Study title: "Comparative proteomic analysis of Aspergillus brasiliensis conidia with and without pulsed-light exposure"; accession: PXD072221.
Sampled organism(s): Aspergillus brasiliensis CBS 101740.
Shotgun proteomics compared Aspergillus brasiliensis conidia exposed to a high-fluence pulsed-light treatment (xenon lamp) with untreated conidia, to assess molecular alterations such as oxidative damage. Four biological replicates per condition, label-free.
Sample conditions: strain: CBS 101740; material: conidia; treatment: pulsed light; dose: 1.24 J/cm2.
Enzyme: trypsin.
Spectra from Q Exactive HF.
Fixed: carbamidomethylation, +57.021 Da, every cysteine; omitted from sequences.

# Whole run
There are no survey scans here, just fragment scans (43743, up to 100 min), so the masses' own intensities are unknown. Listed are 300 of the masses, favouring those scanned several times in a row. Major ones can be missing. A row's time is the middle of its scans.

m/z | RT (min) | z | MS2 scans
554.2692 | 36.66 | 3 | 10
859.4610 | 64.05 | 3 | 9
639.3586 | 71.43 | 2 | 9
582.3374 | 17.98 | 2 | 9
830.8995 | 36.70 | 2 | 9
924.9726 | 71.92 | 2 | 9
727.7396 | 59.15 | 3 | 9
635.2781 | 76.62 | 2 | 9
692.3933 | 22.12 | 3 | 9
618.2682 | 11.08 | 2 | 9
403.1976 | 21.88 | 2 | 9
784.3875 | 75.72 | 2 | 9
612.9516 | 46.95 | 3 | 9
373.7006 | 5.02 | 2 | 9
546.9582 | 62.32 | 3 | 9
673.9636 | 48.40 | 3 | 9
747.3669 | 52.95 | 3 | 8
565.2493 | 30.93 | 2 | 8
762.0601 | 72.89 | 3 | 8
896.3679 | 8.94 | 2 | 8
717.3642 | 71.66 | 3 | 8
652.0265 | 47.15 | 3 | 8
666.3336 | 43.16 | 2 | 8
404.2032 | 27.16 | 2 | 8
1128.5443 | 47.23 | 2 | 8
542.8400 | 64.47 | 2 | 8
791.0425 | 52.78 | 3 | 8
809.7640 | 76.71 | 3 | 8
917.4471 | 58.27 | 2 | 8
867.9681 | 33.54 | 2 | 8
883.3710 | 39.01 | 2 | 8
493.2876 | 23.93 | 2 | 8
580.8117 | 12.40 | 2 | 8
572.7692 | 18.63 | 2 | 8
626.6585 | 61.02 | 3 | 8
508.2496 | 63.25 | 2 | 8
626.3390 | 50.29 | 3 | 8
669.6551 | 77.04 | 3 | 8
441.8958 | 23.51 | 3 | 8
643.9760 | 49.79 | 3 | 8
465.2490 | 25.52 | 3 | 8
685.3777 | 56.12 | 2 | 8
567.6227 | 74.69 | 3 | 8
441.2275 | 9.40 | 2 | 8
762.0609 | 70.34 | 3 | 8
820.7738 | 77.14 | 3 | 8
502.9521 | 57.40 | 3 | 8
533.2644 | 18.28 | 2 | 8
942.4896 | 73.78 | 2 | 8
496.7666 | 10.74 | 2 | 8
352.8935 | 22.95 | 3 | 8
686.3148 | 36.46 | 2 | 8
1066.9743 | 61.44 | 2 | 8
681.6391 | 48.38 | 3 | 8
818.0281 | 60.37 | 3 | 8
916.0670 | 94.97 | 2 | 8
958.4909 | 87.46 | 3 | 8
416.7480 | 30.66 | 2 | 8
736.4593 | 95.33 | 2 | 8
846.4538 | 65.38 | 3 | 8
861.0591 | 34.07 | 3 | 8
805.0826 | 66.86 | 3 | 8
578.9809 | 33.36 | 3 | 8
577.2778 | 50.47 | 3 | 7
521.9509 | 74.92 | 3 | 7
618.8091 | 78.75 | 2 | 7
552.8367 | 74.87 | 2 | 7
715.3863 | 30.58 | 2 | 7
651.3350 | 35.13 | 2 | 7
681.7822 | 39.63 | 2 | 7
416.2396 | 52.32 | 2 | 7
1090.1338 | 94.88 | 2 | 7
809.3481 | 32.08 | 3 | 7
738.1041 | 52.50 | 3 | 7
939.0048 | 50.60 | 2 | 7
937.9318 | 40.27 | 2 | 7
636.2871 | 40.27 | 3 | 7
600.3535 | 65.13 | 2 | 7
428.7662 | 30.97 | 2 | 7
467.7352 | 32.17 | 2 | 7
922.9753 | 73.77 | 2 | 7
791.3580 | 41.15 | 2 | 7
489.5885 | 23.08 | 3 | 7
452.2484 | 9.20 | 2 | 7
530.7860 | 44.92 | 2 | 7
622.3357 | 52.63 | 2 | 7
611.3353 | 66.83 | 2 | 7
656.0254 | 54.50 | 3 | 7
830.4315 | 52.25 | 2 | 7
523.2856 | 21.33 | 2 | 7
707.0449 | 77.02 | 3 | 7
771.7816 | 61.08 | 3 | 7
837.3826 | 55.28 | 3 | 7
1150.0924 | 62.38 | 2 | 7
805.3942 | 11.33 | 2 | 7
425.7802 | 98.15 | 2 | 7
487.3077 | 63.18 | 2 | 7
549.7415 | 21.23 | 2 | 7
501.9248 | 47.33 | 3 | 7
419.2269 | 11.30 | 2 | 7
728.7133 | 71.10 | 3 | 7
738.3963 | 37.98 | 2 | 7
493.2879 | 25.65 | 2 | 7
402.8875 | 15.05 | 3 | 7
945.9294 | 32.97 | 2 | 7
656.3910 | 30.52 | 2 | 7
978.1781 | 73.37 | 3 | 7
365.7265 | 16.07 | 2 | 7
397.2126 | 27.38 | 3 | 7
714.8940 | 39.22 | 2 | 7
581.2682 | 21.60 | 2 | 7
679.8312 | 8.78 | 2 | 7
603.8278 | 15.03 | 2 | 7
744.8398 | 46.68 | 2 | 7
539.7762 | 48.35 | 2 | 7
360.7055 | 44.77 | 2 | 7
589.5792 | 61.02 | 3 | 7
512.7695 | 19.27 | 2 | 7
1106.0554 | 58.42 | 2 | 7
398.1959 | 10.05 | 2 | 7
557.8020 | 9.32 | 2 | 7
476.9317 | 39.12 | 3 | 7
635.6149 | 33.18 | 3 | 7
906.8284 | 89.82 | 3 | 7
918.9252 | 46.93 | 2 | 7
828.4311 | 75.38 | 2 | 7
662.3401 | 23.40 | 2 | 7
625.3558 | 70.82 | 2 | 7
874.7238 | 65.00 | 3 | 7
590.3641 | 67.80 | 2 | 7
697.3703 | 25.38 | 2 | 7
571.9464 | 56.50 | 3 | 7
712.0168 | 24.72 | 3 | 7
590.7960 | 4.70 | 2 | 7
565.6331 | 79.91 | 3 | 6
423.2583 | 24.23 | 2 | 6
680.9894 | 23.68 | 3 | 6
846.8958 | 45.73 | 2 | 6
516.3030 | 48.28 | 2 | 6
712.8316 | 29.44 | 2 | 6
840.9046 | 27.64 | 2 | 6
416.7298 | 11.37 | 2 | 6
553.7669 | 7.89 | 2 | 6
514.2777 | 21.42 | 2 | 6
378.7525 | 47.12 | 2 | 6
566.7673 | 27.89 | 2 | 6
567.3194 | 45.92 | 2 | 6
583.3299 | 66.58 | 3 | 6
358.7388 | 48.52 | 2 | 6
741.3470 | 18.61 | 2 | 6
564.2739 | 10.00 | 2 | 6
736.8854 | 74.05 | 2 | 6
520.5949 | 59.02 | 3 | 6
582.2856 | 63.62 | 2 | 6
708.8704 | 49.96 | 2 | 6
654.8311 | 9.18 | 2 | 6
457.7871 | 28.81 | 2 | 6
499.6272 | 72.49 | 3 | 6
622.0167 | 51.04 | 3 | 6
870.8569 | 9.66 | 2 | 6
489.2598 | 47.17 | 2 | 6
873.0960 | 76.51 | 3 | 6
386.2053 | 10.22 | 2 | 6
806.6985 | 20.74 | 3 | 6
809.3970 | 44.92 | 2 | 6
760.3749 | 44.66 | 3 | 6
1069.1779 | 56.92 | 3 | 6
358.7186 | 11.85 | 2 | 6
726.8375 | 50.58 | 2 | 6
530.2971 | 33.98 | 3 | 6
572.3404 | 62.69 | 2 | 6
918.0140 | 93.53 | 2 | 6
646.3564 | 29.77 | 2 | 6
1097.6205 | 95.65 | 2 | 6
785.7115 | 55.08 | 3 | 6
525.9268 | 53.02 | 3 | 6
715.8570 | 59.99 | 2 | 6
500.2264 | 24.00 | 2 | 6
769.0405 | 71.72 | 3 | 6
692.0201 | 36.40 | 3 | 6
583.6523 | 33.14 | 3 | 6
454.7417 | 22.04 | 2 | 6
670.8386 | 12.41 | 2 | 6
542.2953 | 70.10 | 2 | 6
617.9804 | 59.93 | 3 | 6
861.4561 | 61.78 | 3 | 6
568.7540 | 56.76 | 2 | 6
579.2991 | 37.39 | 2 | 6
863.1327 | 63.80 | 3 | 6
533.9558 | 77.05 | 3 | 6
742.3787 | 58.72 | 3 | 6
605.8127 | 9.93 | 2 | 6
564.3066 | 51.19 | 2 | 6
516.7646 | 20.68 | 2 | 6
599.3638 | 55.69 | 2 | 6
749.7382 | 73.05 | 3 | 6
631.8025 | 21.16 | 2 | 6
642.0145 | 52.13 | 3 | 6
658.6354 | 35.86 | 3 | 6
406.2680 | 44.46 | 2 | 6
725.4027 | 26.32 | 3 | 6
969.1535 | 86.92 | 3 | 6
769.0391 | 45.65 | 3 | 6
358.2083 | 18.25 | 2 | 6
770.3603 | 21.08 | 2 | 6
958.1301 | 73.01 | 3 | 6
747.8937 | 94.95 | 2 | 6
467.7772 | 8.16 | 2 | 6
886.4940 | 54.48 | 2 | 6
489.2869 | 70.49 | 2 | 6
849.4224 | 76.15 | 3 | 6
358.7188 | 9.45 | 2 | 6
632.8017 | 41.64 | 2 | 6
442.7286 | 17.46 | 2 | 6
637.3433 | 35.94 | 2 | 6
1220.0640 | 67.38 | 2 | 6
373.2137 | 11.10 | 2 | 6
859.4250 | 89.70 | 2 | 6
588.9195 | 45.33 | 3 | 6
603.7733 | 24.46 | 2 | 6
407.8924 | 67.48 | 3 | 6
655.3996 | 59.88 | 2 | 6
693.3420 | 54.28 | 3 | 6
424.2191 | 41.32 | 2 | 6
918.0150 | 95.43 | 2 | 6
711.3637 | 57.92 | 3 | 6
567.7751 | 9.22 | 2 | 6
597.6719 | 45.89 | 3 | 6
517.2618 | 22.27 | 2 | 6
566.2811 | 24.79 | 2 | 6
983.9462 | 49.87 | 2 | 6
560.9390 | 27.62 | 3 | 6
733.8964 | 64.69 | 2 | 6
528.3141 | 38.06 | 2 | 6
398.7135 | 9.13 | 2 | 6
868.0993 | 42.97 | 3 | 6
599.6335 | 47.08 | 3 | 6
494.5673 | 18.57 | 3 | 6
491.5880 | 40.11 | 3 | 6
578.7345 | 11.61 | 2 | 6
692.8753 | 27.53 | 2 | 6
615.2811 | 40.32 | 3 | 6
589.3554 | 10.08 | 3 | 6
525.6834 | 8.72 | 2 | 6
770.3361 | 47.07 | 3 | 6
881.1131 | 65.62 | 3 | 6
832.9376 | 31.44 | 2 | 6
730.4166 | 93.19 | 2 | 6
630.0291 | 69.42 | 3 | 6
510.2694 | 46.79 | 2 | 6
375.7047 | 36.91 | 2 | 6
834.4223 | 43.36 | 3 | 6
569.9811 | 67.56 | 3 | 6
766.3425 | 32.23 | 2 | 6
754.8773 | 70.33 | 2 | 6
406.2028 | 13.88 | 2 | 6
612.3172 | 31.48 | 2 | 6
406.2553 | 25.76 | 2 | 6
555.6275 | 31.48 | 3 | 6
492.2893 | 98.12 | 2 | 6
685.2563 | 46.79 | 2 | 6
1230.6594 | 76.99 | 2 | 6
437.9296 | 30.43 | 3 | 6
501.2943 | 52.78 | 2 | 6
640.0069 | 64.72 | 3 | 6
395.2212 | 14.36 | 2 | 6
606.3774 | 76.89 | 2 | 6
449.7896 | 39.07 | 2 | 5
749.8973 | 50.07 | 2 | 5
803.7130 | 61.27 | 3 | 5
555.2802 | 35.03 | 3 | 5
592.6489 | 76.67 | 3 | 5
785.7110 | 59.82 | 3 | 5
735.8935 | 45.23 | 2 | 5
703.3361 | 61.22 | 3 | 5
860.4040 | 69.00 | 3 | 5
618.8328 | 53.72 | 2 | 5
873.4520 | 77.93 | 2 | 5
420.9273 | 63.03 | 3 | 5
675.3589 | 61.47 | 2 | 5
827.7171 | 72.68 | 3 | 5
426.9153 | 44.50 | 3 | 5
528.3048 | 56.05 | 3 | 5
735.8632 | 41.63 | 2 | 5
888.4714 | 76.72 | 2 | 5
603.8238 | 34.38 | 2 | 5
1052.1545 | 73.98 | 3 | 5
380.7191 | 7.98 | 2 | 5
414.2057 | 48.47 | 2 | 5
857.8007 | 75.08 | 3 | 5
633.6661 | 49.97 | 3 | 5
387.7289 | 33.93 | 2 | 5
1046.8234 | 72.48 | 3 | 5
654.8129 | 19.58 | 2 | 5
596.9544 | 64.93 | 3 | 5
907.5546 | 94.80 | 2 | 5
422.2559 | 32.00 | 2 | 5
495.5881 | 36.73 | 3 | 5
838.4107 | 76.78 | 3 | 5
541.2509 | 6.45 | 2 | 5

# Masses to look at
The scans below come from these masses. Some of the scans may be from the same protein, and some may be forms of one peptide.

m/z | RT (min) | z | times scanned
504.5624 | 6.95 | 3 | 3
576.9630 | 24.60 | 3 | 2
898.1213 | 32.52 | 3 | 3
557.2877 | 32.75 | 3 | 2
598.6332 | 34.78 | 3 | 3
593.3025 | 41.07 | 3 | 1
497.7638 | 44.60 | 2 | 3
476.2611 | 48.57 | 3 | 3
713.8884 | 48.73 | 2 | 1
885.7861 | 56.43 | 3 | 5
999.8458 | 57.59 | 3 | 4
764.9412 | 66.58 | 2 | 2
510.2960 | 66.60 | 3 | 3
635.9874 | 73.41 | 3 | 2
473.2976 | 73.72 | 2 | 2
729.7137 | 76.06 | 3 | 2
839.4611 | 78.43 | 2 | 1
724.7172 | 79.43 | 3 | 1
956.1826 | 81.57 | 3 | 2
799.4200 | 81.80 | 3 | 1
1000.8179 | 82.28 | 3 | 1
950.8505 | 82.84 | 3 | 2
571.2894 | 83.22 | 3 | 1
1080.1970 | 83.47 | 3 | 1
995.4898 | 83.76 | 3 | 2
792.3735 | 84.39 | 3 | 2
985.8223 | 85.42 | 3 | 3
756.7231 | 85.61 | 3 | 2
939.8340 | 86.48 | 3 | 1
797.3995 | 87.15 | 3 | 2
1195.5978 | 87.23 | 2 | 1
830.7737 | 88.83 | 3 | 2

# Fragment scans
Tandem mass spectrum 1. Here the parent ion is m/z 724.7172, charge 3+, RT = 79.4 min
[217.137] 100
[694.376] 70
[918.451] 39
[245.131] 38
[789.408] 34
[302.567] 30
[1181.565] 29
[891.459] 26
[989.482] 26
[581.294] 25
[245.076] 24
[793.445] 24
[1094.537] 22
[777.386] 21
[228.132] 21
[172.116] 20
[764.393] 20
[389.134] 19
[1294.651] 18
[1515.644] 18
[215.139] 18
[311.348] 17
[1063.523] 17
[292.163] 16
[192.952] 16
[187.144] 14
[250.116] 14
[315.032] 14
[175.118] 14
Marked peaks: 581.29 [y5] | 694.38 [y6 +L] | 793.45 [y7 +V] | 1094.54 [y10 +GDE] | 1181.57 [y11 +S] | 1294.65 [y12 +I] | 245.13 [b2 +MI] | 764.39 [b6] | 217.14 [a2] | 245.08 [internal DE] | 292.16 [internal YK]
Sequence: MIIYKDIISGDEVLADTFK as its M+1 isotope (fairly confident, 90%)

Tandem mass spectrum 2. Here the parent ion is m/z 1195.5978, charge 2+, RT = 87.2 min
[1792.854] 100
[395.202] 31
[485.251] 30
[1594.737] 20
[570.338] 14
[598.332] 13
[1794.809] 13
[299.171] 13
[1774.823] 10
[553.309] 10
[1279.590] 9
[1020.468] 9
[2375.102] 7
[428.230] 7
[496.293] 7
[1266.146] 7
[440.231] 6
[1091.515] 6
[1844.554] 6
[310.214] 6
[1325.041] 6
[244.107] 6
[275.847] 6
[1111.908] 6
Marked peaks: 395.20 [y3 +GYR] | 1020.47 [y8] | 1091.52 [y9 +A] | 1279.59 [y11 +ST] | 1594.74 [y14 +PAF] | 1792.85 [y16 +PT] | 428.23 [b4] | 485.25 [b5 +G] | 598.33 [b6 +I] | 1774.82 [y16-H2O] | 570.34 [a6] | 244.11 [internal WG]
Sequence: GALWGIPTPAFSTALSFYDGYR (fairly confident, 90%)

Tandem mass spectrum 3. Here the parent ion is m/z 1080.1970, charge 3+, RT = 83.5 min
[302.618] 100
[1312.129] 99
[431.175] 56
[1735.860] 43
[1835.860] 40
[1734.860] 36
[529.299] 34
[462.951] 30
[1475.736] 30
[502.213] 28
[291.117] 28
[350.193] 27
Marked peaks: 1734.86 [y15] | 1835.86 [y16 +T] | 1312.13 [y24++] | 431.18 [b4] | 350.19 [y6-NH3++] | 1735.86 [y15 iso1]
Sequence: DLSDIAPSGGLFTQTPMANSELFEQIRDGK as its M+1 isotope (tentative, 60%)

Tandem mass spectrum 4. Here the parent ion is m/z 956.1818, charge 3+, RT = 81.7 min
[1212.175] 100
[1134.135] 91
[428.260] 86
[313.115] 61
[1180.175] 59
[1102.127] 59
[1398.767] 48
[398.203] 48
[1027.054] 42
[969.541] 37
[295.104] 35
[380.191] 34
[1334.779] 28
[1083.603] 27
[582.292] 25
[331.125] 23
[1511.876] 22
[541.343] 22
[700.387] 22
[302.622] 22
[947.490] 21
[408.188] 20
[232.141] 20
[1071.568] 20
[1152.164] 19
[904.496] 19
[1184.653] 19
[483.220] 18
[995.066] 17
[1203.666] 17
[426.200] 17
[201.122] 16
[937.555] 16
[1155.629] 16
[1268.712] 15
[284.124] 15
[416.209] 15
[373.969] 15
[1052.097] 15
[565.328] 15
Marked peaks: 232.14 [y2 +GR] | 428.26 [y4 +PV] | 541.34 [y5 +L] | 1398.77 [y13] | 1511.88 [y14 +L] | 969.54 [y18++] | 1027.05 [y19++ +D] | 1083.60 [y20++ +L] | 1134.14 [y21++ +T] | 1212.18 [y23++ +GV] | 1268.71 [y24++ +I] | 331.13 [b4] | 1334.78 [y13-CH4SO] | 904.50 [y17-NH3++] | 995.07 [y19-CH4SO++] | 1102.13 [y21-CH4SO++] | 1180.18 [y23-CH4SO++] | 1203.67 [y23-NH3++] | 313.12 [b4-H2O] | 426.20 [b5-H2O] | 483.22 [b6-H2O] | 582.29 [b7-H2O] | 201.12 [internal SI] | 398.20 [internal GPDK]
Sequence: EGGSIGVTLDIQNALGPDKSIM(ox)LLPVGR (fairly confident, 90%)

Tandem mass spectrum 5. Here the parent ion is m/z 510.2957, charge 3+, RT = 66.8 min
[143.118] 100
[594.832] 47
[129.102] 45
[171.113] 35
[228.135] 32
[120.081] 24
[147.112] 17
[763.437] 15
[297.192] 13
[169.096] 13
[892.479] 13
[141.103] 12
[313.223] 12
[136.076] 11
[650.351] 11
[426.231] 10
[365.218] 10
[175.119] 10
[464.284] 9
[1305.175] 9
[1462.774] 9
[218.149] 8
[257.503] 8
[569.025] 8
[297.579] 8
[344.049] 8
Marked peaks: 147.11 [y1 +K] | 218.15 [y2 +A] | 365.22 [y3 +F] | 464.28 [y4 +V] | 650.35 [y6 +AD] | 763.44 [y7 +I] | 892.48 [y8 +E] | 594.83 [y11++ +PAK] | 171.11 [b2 +GL] | 228.14 [b3 +G] | 129.10 [y1-H2O] | 143.12 [a2] | 141.10 [internal PA-CO] | 169.10 [internal PA] | 297.19 [internal PAK] | 426.23 [internal PAKE] | 120.08 [imm F]
Sequence: GLGLPAKEIADVFAK (confident, 99%)

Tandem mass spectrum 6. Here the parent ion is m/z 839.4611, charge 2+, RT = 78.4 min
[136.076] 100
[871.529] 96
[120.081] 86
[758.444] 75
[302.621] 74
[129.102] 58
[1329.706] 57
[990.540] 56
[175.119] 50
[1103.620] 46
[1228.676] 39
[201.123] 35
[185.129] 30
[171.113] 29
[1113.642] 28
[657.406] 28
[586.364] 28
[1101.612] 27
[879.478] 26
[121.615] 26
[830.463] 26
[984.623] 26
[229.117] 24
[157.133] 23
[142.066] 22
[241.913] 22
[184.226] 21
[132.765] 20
Marked peaks: 175.12 [y1 +R] | 586.36 [y5] | 657.41 [y6 +A] | 758.44 [y7 +T] | 871.53 [y8 +L] | 984.62 [y9 +I] | 1113.64 [y10 +E] | 1228.68 [y11 +D] | 1329.71 [y12 +T] | 185.13 [b2 +LA] | 157.13 [a2] | 830.46 [parent-NH3++] | 171.11 [internal GL] | 136.08 [imm Y]
Sequence: LAYTDEILTAQGLIR as its M+1 isotope (fairly confident, 90%)

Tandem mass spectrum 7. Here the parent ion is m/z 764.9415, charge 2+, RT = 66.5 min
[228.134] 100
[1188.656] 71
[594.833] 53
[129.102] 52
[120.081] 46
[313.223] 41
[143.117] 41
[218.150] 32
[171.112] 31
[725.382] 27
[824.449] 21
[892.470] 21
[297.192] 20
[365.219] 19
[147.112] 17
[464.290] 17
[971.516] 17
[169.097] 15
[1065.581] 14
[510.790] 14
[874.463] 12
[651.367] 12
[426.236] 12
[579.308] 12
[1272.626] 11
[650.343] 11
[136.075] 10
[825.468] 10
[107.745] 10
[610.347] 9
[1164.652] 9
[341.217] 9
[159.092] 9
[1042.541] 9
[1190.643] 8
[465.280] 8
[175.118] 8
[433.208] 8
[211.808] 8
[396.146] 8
Same neutral mass as scan 5, at another charge and at about the same time. Shared peaks include that scan's b3, y1, y2, y3, y4, y6, y8 and y11++.
Marked peaks: 147.11 [y1 +K] | 218.15 [y2 +A] | 365.22 [y3 +F] | 464.29 [y4 +V] | 579.31 [y5 +D] | 650.34 [y6 +A] | 892.47 [y8 +EI] | 510.79 [y9++ +K] | 1188.66 [y11 +PA] | 594.83 [y11++] | 651.37 [y12++ +L] | 171.11 [b2 +GL] | 228.13 [b3 +G] | 341.22 [b4 +L] | 1065.58 [b11] | 1164.65 [b12 +V] | 129.10 [y1-H2O] | 874.46 [y8-H2O] | 143.12 [a2] | 313.22 [a4] | 169.10 [internal PA] | 297.19 [internal PAK] | 426.24 [internal PAKE] | 433.21 [internal ADVF] | 120.08 [imm F]
Sequence: GLGLPAKEIADVFAK (confident, 99%)

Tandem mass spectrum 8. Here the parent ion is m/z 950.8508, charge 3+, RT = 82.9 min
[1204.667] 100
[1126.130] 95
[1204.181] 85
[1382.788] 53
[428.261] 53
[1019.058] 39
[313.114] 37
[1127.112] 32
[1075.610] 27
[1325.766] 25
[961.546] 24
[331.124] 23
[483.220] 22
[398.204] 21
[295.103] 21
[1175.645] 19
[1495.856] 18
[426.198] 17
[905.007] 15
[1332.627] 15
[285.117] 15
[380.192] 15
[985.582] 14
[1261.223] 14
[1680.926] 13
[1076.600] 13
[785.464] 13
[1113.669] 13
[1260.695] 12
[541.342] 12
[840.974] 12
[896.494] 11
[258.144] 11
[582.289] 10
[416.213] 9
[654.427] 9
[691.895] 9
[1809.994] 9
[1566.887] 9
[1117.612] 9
Compared with scan 4, the neutral mass is about 15.99 Da lighter. Recurring here: scan 4's b4, y4 and y5. Shifted by that mass, divided by the ion's charge: scan 4's y13 to 1382.79, y14 to 1495.86, y18++ to 961.55, y19++ to 1019.06, y20++ to 1075.61.
Marked peaks: 428.26 [y4] | 541.34 [y5 +L] | 654.43 [y6 +L] | 785.46 [y7 +M] | 985.58 [y9 +SI] | 1113.67 [y10 +K] | 1325.77 [y12 +PD] | 1382.79 [y13 +G] | 691.90 [y13++] | 1495.86 [y14 +L] | 1566.89 [y15 +A] | 1680.93 [y16 +N] | 840.97 [y16++] | 905.01 [y17++ +Q] | 961.55 [y18++ +I] | 1019.06 [y19++ +D] | 1075.61 [y20++ +L] | 1126.13 [y21++ +T] | 1175.65 [y22++ +V] | 1204.18 [y23++ +G] | 331.12 [b4] | 1260.70 [b25++] | 896.49 [y17-NH3++] | 1117.61 [y21-NH3++] | 313.11 [b4-H2O] | 426.20 [b5-H2O] | 483.22 [b6-H2O] | 582.29 [b7-H2O] | 258.14 [internal GSI] | 398.20 [internal GPDK]
Sequence: EGGSIGVTLDIQNALGPDKSIMLLPVGR (confident, 99%)

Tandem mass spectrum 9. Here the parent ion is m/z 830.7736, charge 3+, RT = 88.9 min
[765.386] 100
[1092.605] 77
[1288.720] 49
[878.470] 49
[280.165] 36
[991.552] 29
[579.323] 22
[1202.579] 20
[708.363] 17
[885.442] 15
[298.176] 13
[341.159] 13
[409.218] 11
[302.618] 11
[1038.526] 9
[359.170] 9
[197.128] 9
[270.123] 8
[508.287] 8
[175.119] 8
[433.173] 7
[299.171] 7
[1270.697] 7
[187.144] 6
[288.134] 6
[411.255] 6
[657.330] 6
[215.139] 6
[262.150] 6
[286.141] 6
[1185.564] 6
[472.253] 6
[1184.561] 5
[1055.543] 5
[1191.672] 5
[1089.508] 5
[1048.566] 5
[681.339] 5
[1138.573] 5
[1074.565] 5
Marked peaks: 175.12 [y1 +R] | 262.15 [y2 +S] | 409.22 [y3 +F] | 508.29 [y4 +V] | 579.32 [y5 +A] | 708.36 [y6 +E] | 765.39 [y7 +G] | 878.47 [y8 +I] | 991.55 [y9 +L] | 1092.61 [y10 +T] | 1191.67 [y11 +V] | 1288.72 [y12 +P] | 288.13 [b2 +WT] | 359.17 [b3 +A] | 472.25 [b4 +I] | 657.33 [b6 +NA] | 885.44 [b8 +LD] | 1055.54 [b10 +LG] | 1202.58 [b11 +M(ox)] | 270.12 [b2-H2O] | 341.16 [b3-H2O] | 1038.53 [b10-NH3] | 1185.56 [b11-NH3] | 187.14 [internal TL-CO] | 197.13 [internal PV] | 215.14 [internal TL] | 280.17 [internal PVT-H2O] | 286.14 [internal DLG] | 298.18 [internal PVT] | 299.17 [internal AIN] | 411.26 [internal PVTL] | 433.17 [internal DLGM(ox)]
Sequence: WTAINALDLGM(ox)PVTLIGEAVFSR (confident, 99%)

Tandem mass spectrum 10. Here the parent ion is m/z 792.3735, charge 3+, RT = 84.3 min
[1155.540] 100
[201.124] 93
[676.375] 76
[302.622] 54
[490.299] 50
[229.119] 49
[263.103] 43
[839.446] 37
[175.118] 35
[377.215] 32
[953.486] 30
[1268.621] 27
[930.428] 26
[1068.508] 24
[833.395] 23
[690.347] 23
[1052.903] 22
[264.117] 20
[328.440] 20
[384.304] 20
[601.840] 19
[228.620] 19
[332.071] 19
Marked peaks: 175.12 [y1 +R] | 377.22 [y3 +TT] | 490.30 [y4 +L] | 676.38 [y5 +W] | 839.45 [y6 +Y] | 953.49 [y7 +N] | 1068.51 [y8 +D] | 1155.54 [y9 +S] | 1268.62 [y10 +I] | 229.12 [b2 +DI] | 690.35 [b6] | 930.43 [b9-NH3] | 201.12 [a2]
Sequence: DIFTNVDAACISDNYWLTTR (confident, 99%)

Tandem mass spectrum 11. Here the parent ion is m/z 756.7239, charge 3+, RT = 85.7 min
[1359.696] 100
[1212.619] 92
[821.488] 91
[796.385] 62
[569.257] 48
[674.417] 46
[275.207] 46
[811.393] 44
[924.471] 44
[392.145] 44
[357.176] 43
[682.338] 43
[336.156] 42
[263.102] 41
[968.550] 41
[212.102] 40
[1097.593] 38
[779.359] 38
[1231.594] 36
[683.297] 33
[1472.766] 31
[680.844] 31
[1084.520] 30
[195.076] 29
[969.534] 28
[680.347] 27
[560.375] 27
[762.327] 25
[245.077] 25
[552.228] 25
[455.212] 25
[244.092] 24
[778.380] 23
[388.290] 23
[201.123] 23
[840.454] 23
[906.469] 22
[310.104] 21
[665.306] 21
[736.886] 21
Marked peaks: 275.21 [y2 +KK] | 388.29 [y3 +I] | 560.38 [y5 +TA] | 674.42 [y6 +N] | 821.49 [y7 +F] | 968.55 [y8 +F] | 1097.59 [y9 +E] | 1212.62 [y10 +D] | 1359.70 [y11 +F] | 680.35 [y11++] | 1472.77 [y12 +L] | 736.89 [y12++] | 212.10 [b2 +NP] | 569.26 [b5 +DLE] | 683.30 [b6 +N] | 796.39 [b7 +L] | 906.47 [y15-NH3++] | 195.08 [b2-NH3] | 310.10 [b3-NH3] | 552.23 [b5-NH3] | 778.38 [b7-H2O] | 779.36 [b7-NH3] | 244.09 [internal EN] | 245.08 [internal DE] | 263.10 [internal FD] | 357.18 [internal LEN] | 392.15 [internal FDE] | 455.21 [internal PDLE] | 682.34 [internal PDLENL] | 680.84 [y11++ iso1]
Sequence: NPDLENLLFDEFFNTAIKK (confident, 98%)

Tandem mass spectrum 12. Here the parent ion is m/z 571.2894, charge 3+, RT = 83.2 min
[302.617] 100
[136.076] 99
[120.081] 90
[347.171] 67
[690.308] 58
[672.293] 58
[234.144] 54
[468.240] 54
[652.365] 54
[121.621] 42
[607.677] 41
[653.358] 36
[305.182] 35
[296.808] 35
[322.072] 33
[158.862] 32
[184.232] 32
Marked peaks: 234.14 [y2 +SK] | 305.18 [y3 +A] | 468.24 [y4 +Y] | 652.37 [y6 +AL] | 347.17 [b3 +QAF] | 690.31 [b6 +IDD] | 672.29 [b6-H2O] | 120.08 [imm F] | 136.08 [imm Y]
Sequence: QAFIDDLEQALYASK (fairly confident, 90%)

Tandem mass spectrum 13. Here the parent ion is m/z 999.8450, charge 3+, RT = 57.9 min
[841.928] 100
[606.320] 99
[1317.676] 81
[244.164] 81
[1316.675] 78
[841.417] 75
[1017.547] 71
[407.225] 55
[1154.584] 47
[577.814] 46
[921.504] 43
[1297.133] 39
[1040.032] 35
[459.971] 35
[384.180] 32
Marked peaks: 244.16 [y2 +PK] | 407.23 [y3 +Y] | 921.50 [y8] | 1316.68 [y12] | 1154.58 [y22++] | 1017.55 [b8] | 577.81 [b9++ +H] | 606.32 [b10++ +G] | 841.42 [b15++] | 1317.68 [y12 iso1]
Sequence: WRYPSLTIHGINGADPSPNQTTAIYPK (fairly confident, 90%)

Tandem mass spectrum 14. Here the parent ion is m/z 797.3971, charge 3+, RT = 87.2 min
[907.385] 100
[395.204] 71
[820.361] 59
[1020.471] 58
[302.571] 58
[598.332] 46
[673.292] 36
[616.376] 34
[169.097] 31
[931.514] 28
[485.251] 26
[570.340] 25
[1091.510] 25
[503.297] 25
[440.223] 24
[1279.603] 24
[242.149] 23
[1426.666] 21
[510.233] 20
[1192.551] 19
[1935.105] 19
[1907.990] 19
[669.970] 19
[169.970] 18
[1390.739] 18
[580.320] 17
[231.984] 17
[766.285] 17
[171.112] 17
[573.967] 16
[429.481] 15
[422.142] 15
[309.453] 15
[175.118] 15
The same neutral mass as scan 2, in a different charge state and at about the same time. Shared peaks include that scan's b5, b6, y3, y8, y9 and y11.
Marked peaks: 175.12 [y1 +R] | 395.20 [y3 +GY] | 510.23 [y4 +D] | 673.29 [y5 +Y] | 820.36 [y6 +F] | 907.39 [y7 +S] | 1020.47 [y8 +L] | 1091.51 [y9 +A] | 1192.55 [y10 +T] | 1279.60 [y11 +S] | 1426.67 [y12 +F] | 242.15 [b3 +GAL] | 485.25 [b5 +WG] | 598.33 [b6 +I] | 580.32 [b6-H2O] | 570.34 [a6] | 169.10 [internal PA] | 171.11 [internal GI]
Sequence: GALWGIPTPAFSTALSFYDGYR (confident, 99%)

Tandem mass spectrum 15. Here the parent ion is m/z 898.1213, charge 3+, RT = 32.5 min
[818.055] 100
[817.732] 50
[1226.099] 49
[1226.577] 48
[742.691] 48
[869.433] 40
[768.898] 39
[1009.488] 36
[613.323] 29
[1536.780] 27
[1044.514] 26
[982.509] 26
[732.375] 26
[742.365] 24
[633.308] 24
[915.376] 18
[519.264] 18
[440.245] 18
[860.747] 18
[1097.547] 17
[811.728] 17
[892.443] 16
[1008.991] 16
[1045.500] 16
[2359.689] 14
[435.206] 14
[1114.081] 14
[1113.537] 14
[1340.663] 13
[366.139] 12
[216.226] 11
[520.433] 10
Marked peaks: 519.26 [y4] | 633.31 [y5 +N] | 732.38 [y6 +V] | 869.43 [y7 +H] | 982.51 [y8 +I] | 1097.55 [y9 +D] | 613.32 [y10++ +K] | 1340.66 [y11 +D] | 1536.78 [y13 +PV] | 768.90 [y13++] | 1008.99 [y17++] | 1044.51 [y18++ +A] | 1226.10 [y21++ +PEH] | 892.44 [b8] | 440.25 [internal PVDK] | 1009.49 [y17++ iso1]
Sequence: IKPEHASETYPVDKDIHVNWTGR (confident, 99%)

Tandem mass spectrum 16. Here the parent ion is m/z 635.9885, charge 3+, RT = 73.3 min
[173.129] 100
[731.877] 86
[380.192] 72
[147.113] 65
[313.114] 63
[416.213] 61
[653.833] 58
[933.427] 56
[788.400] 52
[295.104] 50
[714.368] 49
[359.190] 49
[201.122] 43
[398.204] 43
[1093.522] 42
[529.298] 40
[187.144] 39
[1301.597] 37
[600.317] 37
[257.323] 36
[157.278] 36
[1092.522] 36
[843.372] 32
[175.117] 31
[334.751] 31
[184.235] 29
Marked peaks: 147.11 [y1 +K] | 359.19 [y3 +PD] | 416.21 [y4 +G] | 529.30 [y5 +L] | 714.37 [y7 +NA] | 1092.52 [y10 +D(na)IQ] | 653.83 [y12++ +TL] | 731.88 [y14++ +GV] | 398.20 [y4-H2O] | 313.11 [b4-H2O] | 933.43 [b10-H2O] | 173.13 [internal SI-CO] | 201.12 [internal SI] | 1093.52 [y10 iso1]
Sequence: EGGSIGVTLDIQNALGPDK + a sodium ion in place of a proton (+21.982 Da) (site open) (tentative, 40%)

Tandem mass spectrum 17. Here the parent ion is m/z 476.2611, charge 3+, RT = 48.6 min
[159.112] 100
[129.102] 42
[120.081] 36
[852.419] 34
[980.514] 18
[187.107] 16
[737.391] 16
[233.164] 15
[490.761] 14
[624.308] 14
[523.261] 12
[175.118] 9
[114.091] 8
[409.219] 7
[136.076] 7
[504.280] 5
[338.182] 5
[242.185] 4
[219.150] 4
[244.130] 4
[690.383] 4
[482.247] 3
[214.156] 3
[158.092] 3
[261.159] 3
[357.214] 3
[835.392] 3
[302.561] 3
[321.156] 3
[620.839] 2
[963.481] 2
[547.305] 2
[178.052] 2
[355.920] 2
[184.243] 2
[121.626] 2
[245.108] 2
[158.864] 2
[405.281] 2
Marked peaks: 175.12 [y1 +R] | 338.18 [y2 +Y] | 409.22 [y3 +A] | 523.26 [y4 +N] | 624.31 [y5 +T] | 737.39 [y6 +I] | 852.42 [y7 +D] | 980.51 [y8 +K] | 490.76 [y8++] | 547.31 [y9++ +L] | 620.84 [y10++ +F] | 187.11 [b2 +SV] | 690.38 [b6] | 158.09 [y1-NH3] | 321.16 [y2-NH3] | 835.39 [y7-NH3] | 963.48 [y8-NH3] | 482.25 [y8-NH3++] | 159.11 [a2] | 233.16 [internal FL-CO] | 242.19 [internal LK] | 244.13 [internal KD] | 261.16 [internal FL] | 357.21 [internal LKD] | 504.28 [internal FLKD] | 120.08 [imm F] | 136.08 [imm Y]
Sequence: SVFLKDITNAYR (confident, 99%)

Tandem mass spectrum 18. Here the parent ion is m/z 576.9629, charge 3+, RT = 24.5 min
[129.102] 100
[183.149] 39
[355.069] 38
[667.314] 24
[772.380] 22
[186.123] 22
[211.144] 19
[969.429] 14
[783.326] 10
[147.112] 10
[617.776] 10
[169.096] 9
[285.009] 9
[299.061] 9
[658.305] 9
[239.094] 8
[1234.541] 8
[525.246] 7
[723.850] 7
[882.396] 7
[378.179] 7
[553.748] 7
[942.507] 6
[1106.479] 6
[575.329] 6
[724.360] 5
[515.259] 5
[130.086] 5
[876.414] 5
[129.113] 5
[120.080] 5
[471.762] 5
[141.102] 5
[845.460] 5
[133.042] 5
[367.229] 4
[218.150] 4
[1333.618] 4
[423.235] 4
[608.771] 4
Marked peaks: 147.11 [y1 +K] | 218.15 [y2 +A] | 378.18 [y3 +C] | 525.25 [y4 +F] | 783.33 [y6 +EE] | 882.40 [y7 +V] | 969.43 [y8 +S] | 1106.48 [y9 +H] | 553.75 [y9++] | 1234.54 [y11 +GA] | 617.78 [y11++] | 1333.62 [y12 +V] | 667.31 [y12++] | 723.85 [y13++ +I] | 772.38 [y14++ +P] | 186.12 [b2 +GK] | 129.10 [y1-H2O] | 130.09 [y1-NH3] | 608.77 [y11-H2O++] | 658.31 [y12-H2O++] | 169.10 [b2-NH3] | 183.15 [internal PI-CO] | 211.14 [internal PI] | 367.23 [internal PIVG] | 575.33 [internal PIVGAH] | 120.08 [imm F] | 133.04 [imm C(cam)]
Sequence: GKPIVGAHSVEEFCAK (confident, 99%)

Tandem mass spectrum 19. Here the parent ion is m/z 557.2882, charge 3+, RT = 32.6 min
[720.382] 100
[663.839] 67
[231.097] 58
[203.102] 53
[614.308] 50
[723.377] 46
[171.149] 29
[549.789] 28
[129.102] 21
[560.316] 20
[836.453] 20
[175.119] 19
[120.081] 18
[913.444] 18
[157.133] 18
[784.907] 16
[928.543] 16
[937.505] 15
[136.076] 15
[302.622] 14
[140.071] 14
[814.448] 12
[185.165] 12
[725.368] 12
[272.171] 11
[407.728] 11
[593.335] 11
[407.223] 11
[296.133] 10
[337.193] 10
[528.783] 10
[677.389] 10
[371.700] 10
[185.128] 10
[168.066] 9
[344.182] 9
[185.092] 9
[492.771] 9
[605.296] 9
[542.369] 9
Marked peaks: 175.12 [y1 +R] | 272.17 [y2 +P] | 371.70 [y6++] | 492.77 [y8++ +LE] | 549.79 [y9++ +N] | 614.31 [y10++ +E] | 663.84 [y11++ +V] | 720.38 [y12++ +L] | 784.91 [y13++ +E] | 231.10 [b2 +TE] | 344.18 [b3 +L] | 725.37 [y6-NH3] | 605.30 [y10-H2O++] | 203.10 [a2]
Sequence: TELVENLEEGQRPR (confident, 99%)

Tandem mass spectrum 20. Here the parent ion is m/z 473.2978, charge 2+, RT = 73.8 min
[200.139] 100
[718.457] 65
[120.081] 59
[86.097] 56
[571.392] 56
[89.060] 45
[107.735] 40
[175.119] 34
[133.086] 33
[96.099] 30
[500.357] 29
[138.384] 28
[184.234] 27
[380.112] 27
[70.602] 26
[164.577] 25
Marked peaks: 175.12 [y1 +R] | 500.36 [y4 +IVL] | 571.39 [y5 +A] | 718.46 [y6 +F] | 200.14 [a2] | 86.10 [imm L/I] | 120.08 [imm F]
Sequence: NLFAIVLR (confident, 99%)

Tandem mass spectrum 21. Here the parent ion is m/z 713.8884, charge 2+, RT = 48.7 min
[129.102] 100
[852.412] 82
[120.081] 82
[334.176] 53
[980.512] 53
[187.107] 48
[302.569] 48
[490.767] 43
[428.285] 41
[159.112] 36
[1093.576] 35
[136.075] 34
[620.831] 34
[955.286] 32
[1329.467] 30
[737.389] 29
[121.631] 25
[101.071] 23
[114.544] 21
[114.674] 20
The same neutral mass as scan 17, in a different charge state and at about the same time. Shared peaks include that scan's b2, y6, y7, y8, y8++ and y10++.
Marked peaks: 737.39 [y6] | 852.41 [y7 +D] | 980.51 [y8 +K] | 490.77 [y8++] | 620.83 [y10++ +FL] | 187.11 [b2 +SV] | 334.18 [b3 +F] | 159.11 [a2] | 120.08 [imm F] | 136.08 [imm Y]
Sequence: SVFLKDITNAYR (fairly confident, 90%)

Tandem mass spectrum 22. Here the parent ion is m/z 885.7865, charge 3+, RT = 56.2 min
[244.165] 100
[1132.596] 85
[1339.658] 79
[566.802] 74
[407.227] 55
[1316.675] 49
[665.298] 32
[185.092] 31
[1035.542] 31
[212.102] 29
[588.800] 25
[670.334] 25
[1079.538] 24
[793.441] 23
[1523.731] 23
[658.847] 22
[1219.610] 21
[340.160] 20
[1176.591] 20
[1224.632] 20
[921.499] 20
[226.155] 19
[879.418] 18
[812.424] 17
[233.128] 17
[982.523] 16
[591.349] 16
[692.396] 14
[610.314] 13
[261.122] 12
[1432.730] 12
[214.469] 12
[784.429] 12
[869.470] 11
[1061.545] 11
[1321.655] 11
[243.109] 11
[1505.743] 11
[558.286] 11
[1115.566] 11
Compared with scan 13, the neutral mass is about 342.18 Da lighter. Recurring here: that scan's y2, y3, y8 and y12. Moved by the same mass, divided by the ion's charge: scan 13's b15++ to 670.33 (b13++ here).
Marked peaks: 244.17 [y2 +PK] | 407.23 [y3 +Y] | 591.35 [y5 +AI] | 692.40 [y6 +T] | 793.44 [y7 +T] | 921.50 [y8 +Q] | 1035.54 [y9 +N] | 1132.60 [y10 +P] | 566.80 [y10++] | 610.31 [y11++ +S] | 1316.68 [y12 +P] | 658.85 [y12++] | 261.12 [b2 +YP] | 812.42 [b7] | 982.52 [b9 +GI] | 1224.63 [b12 +NGA] | 1339.66 [b13 +D] | 670.33 [b13++] | 1523.73 [b15 +PS] | 226.16 [y2-H2O] | 1115.57 [y10-NH3] | 558.29 [y10-NH3++] | 243.11 [b2-H2O] | 1079.54 [b10-NH3] | 1321.66 [b13-H2O] | 1505.74 [b15-H2O] | 233.13 [a2] | 784.43 [a7] | 185.09 [internal PS] | 212.10 [internal PN] | 340.16 [internal PNQ]
Sequence: YPSLTIHGINGADPSPNQTTAIYPK (confident, 99%)

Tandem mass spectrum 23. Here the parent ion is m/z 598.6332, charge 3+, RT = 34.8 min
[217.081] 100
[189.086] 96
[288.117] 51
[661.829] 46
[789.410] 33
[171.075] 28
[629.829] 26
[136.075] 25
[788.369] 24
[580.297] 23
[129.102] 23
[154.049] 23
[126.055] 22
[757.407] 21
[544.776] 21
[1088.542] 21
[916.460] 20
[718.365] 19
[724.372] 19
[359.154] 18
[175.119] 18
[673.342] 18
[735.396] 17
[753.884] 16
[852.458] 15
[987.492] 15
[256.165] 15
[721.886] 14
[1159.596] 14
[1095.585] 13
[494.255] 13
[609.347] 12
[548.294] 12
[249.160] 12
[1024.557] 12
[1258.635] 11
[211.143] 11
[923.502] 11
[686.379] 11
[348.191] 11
Marked peaks: 175.12 [y1 +R] | 673.34 [y5] | 788.37 [y6 +D] | 916.46 [y7 +K] | 987.49 [y8 +A] | 494.26 [y8++] | 1088.54 [y9 +T] | 544.78 [y9++] | 1159.60 [y10 +A] | 580.30 [y10++] | 661.83 [y11++ +Y] | 718.37 [y12++ +I] | 753.88 [y13++ +A] | 789.41 [y14++ +A] | 217.08 [b2 +SE] | 288.12 [b3 +A] | 359.15 [b4 +A] | 609.35 [y5-CH4SO] | 724.37 [y6-CH4SO] | 923.50 [y8-CH4SO] | 1095.59 [y10-CH4SO] | 548.29 [y10-CH4SO++] | 629.83 [y11-CH4SO++] | 721.89 [y13-CH4SO++] | 757.41 [y14-CH4SO++] | 189.09 [a2] | 256.17 [internal AAI] | 348.19 [internal AIY] | 136.08 [imm Y]
Sequence: SEAAIYATAKDTLM(ox)HR (confident, 99%)

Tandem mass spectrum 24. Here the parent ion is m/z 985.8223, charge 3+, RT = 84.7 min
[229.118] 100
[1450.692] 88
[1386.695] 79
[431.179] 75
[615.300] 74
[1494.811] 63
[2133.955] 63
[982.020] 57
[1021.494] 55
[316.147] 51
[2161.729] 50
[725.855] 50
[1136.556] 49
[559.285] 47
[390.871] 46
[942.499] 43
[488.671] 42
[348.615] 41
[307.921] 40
Marked peaks: 1450.69 [y12] | 725.86 [y12++] | 229.12 [b2 +DL] | 316.15 [b3 +S] | 431.18 [b4 +D] | 615.30 [b6 +IA] | 559.29 [y9-H2O++] | 1386.70 [y12-CH4SO]
Sequence: DLSDIAPSGGLFTQTPM(ox)ANSELFEQIR as its M+2 isotope (tentative, 60%)

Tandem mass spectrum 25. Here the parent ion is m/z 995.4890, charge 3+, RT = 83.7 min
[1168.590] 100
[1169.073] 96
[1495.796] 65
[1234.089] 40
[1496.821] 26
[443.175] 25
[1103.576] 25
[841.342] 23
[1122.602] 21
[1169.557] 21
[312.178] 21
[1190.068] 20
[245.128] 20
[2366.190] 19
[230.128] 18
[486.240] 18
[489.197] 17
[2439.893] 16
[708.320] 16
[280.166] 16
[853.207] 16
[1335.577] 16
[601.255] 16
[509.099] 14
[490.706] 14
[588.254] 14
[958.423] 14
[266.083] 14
Marked peaks: 1122.60 [y10] | 1495.80 [y13 +PYI] | 1168.59 [y21++] | 1234.09 [y22++ +M]
Sequence: YGPSLMPGGNEEAWPYIKDVFQSISAK (tentative, 60%)

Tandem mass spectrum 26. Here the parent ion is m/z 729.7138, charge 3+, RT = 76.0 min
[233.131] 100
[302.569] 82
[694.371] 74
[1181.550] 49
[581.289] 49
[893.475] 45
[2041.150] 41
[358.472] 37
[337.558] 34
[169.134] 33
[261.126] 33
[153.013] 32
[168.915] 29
Marked peaks: 581.29 [y5] | 694.37 [y6 +L] | 1181.55 [y11] | 261.13 [b2 +M(ox)I] | 893.48 [b7] | 233.13 [a2]
Sequence: M(ox)IIYKDIISGDEVLADTFK (fairly confident, 90%)

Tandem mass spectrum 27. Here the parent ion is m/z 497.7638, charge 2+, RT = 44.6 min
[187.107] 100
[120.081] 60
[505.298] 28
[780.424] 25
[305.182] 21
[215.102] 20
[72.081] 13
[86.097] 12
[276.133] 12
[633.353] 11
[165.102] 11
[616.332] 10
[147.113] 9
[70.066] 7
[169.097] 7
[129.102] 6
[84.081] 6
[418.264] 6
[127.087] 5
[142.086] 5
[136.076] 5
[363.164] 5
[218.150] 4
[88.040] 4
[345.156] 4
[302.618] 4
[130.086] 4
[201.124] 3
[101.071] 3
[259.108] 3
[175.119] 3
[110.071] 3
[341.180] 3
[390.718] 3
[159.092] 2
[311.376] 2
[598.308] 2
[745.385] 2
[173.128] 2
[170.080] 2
Marked peaks: 147.11 [y1 +K] | 218.15 [y2 +A] | 305.18 [y3 +S] | 418.26 [y4 +I] | 505.30 [y5 +S] | 633.35 [y6 +Q] | 780.42 [y7 +F] | 390.72 [y7++] | 215.10 [b2 +DV] | 129.10 [y1-H2O] | 130.09 [y1-NH3] | 201.12 [y2-NH3] | 616.33 [y6-NH3] | 88.04 [a1] | 187.11 [a2] | 276.13 [internal FQ] | 345.16 [internal FQS-H2O] | 363.16 [internal FQS] | 72.08 [imm V] | 84.08 [imm K-NH3] | 86.10 [imm L/I] | 101.07 [imm Q] | 120.08 [imm F]
Sequence: DVFQSISAK (confident, 99%)

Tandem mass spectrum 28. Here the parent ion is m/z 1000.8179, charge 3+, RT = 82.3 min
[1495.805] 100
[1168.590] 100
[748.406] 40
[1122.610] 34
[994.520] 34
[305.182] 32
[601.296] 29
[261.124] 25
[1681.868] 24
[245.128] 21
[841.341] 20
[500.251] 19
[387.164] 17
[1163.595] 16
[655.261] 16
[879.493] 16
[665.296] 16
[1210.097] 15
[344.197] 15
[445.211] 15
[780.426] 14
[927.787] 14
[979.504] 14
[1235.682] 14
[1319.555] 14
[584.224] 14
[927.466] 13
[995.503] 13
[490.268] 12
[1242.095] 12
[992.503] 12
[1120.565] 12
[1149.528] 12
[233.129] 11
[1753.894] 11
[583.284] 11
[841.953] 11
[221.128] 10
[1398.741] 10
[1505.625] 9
Marked peaks: 305.18 [y3 +SAK] | 780.43 [y7] | 879.49 [y8 +V] | 994.52 [y9 +D] | 1122.61 [y10 +K] | 1235.68 [y11 +I] | 1398.74 [y12 +Y] | 1495.81 [y13 +P] | 748.41 [y13++] | 1681.87 [y14 +W] | 1168.59 [y21++] | 1242.10 [y22++ +M(ox)] | 665.30 [b6] | 1319.56 [b13] | 1505.63 [b14 +W] | 1210.10 [y22-CH4SO++] | 387.16 [b4-H2O] | 500.25 [b5-H2O] | 601.30 [b6-CH4SO] | 233.13 [internal LM(ox)-CO] | 261.12 [internal LM(ox)] | 445.21 [internal PSLM(ox)] | 490.27 [internal KDVF]
Sequence: YGPSLM(ox)PGGNEEAWPYIKDVFQSISAK (fairly confident, 90%)

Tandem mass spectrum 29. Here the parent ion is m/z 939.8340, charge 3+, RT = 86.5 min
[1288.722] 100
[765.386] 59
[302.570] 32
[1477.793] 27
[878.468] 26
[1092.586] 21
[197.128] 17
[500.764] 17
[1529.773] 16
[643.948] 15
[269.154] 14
Compared with scan 9, this peptide measures about 327.18 Da heavier. Shared peaks include that scan's y7, y8 and y12. Shifted by that mass: that scan's b11 to 1529.77 (b15 here).
Marked peaks: 765.39 [y7] | 878.47 [y8 +I] | 1288.72 [y12] | 500.76 [b10++] | 1529.77 [b15] | 197.13 [internal PV]
Sequence: GTGKWTAINALDLGMPVTLIGEAVFSR (tentative, 60%)

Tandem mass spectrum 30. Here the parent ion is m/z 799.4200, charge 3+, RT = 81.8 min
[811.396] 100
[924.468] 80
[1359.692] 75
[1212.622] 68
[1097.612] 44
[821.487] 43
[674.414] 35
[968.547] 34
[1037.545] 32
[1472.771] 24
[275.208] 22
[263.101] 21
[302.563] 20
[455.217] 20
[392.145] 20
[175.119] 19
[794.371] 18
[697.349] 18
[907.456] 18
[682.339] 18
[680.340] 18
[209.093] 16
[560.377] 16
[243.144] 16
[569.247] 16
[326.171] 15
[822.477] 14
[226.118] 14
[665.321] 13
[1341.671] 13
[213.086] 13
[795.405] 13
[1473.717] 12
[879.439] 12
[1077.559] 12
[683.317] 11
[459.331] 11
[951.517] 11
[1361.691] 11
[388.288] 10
Relative to scan 11, this peptide measures about 128.09 Da heavier. The peaks in common include that scan's y6, y7, y8, y9, y10, y11, y11++ and y12. Moved by the same mass: that scan's b5 to 697.35 (b6 here), b6 to 811.40 (b7 here), b7 to 924.47 (b8 here).
Marked peaks: 275.21 [y2 +KK] | 388.29 [y3 +I] | 459.33 [y4 +A] | 560.38 [y5 +T] | 674.41 [y6 +N] | 821.49 [y7 +F] | 968.55 [y8 +F] | 1097.61 [y9 +E] | 1212.62 [y10 +D] | 1359.69 [y11 +F] | 680.34 [y11++] | 1472.77 [y12 +L] | 1077.56 [y18++] | 243.14 [b2 +KN] | 455.22 [b4 +PD] | 697.35 [b6 +LE] | 811.40 [b7 +N] | 924.47 [b8 +L] | 1037.55 [b9 +L] | 951.52 [y8-NH3] | 1341.67 [y11-H2O] | 226.12 [b2-NH3] | 794.37 [b7-NH3] | 907.46 [b8-NH3] | 213.09 [internal PD] | 263.10 [internal FD] | 326.17 [internal PDL] | 392.15 [internal FDE] | 682.34 [internal PDLENL]
Sequence: KNPDLENLLFDEFFNTAIKK (confident, 99%)

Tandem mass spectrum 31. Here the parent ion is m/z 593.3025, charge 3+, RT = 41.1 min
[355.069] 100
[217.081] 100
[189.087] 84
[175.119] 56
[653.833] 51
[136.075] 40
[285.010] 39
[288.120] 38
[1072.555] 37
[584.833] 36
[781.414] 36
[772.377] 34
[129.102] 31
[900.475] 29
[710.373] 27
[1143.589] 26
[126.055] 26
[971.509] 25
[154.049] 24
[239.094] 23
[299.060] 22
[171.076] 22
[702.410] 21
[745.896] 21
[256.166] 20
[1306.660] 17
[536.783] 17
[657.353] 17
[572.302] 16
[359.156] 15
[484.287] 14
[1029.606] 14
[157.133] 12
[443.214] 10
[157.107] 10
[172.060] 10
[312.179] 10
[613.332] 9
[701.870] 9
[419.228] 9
Relative to scan 23, the neutral mass is about 15.99 Da lighter. Shared peaks include that scan's b2, b3, b4 and y1. Shifted by that mass: scan 23's y5 to 657.35, y6 to 772.38, y7 to 900.48, y8 to 971.51, y9 to 1072.56.
Marked peaks: 175.12 [y1 +R] | 312.18 [y2 +H] | 443.21 [y3 +M] | 657.35 [y5 +TL] | 772.38 [y6 +D] | 900.48 [y7 +K] | 971.51 [y8 +A] | 1072.56 [y9 +T] | 536.78 [y9++] | 1143.59 [y10 +A] | 572.30 [y10++] | 1306.66 [y11 +Y] | 653.83 [y11++] | 710.37 [y12++ +I] | 745.90 [y13++ +A] | 781.41 [y14++ +A] | 217.08 [b2 +SE] | 288.12 [b3 +A] | 359.16 [b4 +A] | 157.11 [y1-H2O] | 701.87 [y12-NH3++] | 189.09 [a2] | 256.17 [internal AAI] | 419.23 [internal AAIY] | 136.08 [imm Y]
Sequence: SEAAIYATAKDTLMHR (confident, 99%)

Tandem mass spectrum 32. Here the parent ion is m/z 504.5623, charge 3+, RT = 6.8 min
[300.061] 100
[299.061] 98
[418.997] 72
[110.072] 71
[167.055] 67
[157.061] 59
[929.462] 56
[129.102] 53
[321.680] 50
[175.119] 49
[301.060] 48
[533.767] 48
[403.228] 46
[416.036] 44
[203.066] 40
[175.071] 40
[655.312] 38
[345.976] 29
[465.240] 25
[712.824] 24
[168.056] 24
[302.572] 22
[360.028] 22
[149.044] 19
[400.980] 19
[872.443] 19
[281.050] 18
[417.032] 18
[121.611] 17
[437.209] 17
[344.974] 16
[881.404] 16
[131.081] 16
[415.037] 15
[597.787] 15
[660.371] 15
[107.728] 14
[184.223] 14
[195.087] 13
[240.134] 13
Marked peaks: 175.12 [y1 +R] | 403.23 [y3 +LD] | 660.37 [y5 +EK] | 872.44 [y7 +PD] | 929.46 [y8 +G] | 465.24 [y8++] | 533.77 [y9++ +H] | 597.79 [y11++ +GA] | 655.31 [y12++ +D] | 437.21 [y12+++] | 712.82 [y13++ +D] | 203.07 [b2 +SD] | 321.68 [y5-H2O++] | 175.07 [a2] | 110.07 [imm H]
Sequence: SDDGAHGPDEKLDR (confident, 99%)

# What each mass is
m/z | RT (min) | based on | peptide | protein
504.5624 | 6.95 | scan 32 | SDDGAHGPDEKLDR | Peptidase M20 dimerisation domain-containing protein (A0A1L9U3D3)
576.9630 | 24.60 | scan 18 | GKPIVGAHSVEEFCAK | 6-phosphogluconate dehydrogenase, decarboxylating (A0A1L9V0W5)
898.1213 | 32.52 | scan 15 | IKPEHASETYPVDKDIHVNWTGR | 6-phosphogluconate dehydrogenase, decarboxylating (A0A1L9V0W5)
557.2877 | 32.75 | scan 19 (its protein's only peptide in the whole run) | TELVENLEEGQRPR | ABM domain-containing protein (A0A1L9V1K5) (rests on one peptide)
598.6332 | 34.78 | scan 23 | SEAAIYATAKDTLM(ox)HR | Peptidase M20 dimerisation domain-containing protein (A0A1L9U3D3)
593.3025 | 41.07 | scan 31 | SEAAIYATAKDTLMHR | Peptidase M20 dimerisation domain-containing protein (A0A1L9U3D3)
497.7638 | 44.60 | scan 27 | DVFQSISAK | 6-phosphogluconate dehydrogenase, decarboxylating (A0A1L9V0W5)
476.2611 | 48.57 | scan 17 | SVFLKDITNAYR | 6-phosphogluconate dehydrogenase, decarboxylating (A0A1L9V0W5)
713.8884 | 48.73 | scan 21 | SVFLKDITNAYR | 6-phosphogluconate dehydrogenase, decarboxylating (A0A1L9V0W5)
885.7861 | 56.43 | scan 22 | YPSLTIHGINGADPSPNQTTAIYPK | Peptidase M20 dimerisation domain-containing protein (A0A1L9U3D3)
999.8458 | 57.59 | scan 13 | WRYPSLTIHGINGADPSPNQTTAIYPK | Peptidase M20 dimerisation domain-containing protein (A0A1L9U3D3)
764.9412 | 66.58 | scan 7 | GLGLPAKEIADVFAK | 6-phosphogluconate dehydrogenase, decarboxylating (A0A1L9V0W5)
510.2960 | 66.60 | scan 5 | GLGLPAKEIADVFAK | 6-phosphogluconate dehydrogenase, decarboxylating (A0A1L9V0W5)
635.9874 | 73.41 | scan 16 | EGGSIGVTLDIQNALGPDK and a sodium ion in place of a proton (+21.982 Da), position not fixed by the fragments (only a guess) | Peptidase M20 dimerisation domain-containing protein (A0A1L9U3D3), if the peptide is right
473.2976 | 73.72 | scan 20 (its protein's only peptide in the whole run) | NLFAIVLR | Annexin (A0A1L9UX60) (rests on one peptide)
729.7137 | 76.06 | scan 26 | M(ox)IIYKDIISGDEVLADTFK | Translationally-controlled tumor protein homolog (A0A1L9USD1)
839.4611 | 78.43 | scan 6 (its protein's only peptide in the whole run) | LAYTDEILTAQGLIR as its M+1 isotope | Nuclear segregation protein Bfr1 (A0A1L9US09) (rests on one peptide)
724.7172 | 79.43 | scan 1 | MIIYKDIISGDEVLADTFK as its M+1 isotope | Translationally-controlled tumor protein homolog (A0A1L9USD1)
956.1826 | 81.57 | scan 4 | EGGSIGVTLDIQNALGPDKSIM(ox)LLPVGR | Peptidase M20 dimerisation domain-containing protein (A0A1L9U3D3)
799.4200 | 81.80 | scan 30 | KNPDLENLLFDEFFNTAIKK | 6-phosphogluconate dehydrogenase, decarboxylating (A0A1L9V0W5)
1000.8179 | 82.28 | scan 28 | YGPSLM(ox)PGGNEEAWPYIKDVFQSISAK | 6-phosphogluconate dehydrogenase, decarboxylating (A0A1L9V0W5)
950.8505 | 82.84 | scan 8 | EGGSIGVTLDIQNALGPDKSIMLLPVGR | Peptidase M20 dimerisation domain-containing protein (A0A1L9U3D3)
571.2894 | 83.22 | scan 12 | QAFIDDLEQALYASK | 6-phosphogluconate dehydrogenase, decarboxylating (A0A1L9V0W5)
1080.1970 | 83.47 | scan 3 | DLSDIAPSGGLFTQTPMANSELFEQIRDGK as its M+1 isotope (uncertain) | FAD/NAD(P)-binding domain-containing protein (A0A1L9UNU0), if the peptide is right
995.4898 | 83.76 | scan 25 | YGPSLMPGGNEEAWPYIKDVFQSISAK (uncertain) | 6-phosphogluconate dehydrogenase, decarboxylating (A0A1L9V0W5), if the peptide is right
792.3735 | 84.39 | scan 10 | DIFTNVDAACISDNYWLTTR | Peptidase M20 dimerisation domain-containing protein (A0A1L9U3D3)
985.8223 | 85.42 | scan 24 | DLSDIAPSGGLFTQTPM(ox)ANSELFEQIR as its M+2 isotope (uncertain) | FAD/NAD(P)-binding domain-containing protein (A0A1L9UNU0), if the peptide is right
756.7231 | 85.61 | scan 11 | NPDLENLLFDEFFNTAIKK | 6-phosphogluconate dehydrogenase, decarboxylating (A0A1L9V0W5)
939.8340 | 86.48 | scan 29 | GTGKWTAINALDLGMPVTLIGEAVFSR (uncertain) | 6-phosphogluconate dehydrogenase, decarboxylating (A0A1L9V0W5), if the peptide is right
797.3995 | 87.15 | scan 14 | GALWGIPTPAFSTALSFYDGYR | 6-phosphogluconate dehydrogenase, decarboxylating (A0A1L9V0W5)
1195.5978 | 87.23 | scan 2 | GALWGIPTPAFSTALSFYDGYR | 6-phosphogluconate dehydrogenase, decarboxylating (A0A1L9V0W5)
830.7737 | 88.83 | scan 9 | WTAINALDLGM(ox)PVTLIGEAVFSR | 6-phosphogluconate dehydrogenase, decarboxylating (A0A1L9V0W5)

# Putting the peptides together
- Scans 2, 5, 7, 9, 11, 12, 14, 15, 17, 18, 21, 27, 28 and 30: 11 peptides of 6-phosphogluconate dehydrogenase, decarboxylating (ASPBRDRAFT_70964, A0A1L9V0W5). These scans cover residues 69-84, 157-183, 227-241, 285-307, 335-349, 388-419, 431-452 and 475-497 of its 508 residues. Scans 25 and 29 may belong here too.
- Scans 4, 8, 10, 13, 22, 23, 31 and 32: 6 peptides of Peptidase M20 dimerisation domain-containing protein (ASPBRDRAFT_164186, A0A1L9U3D3). These scans cover residues 143-162, 260-302 and 382-423 of its 443 residues. Scan 16 may belong here too.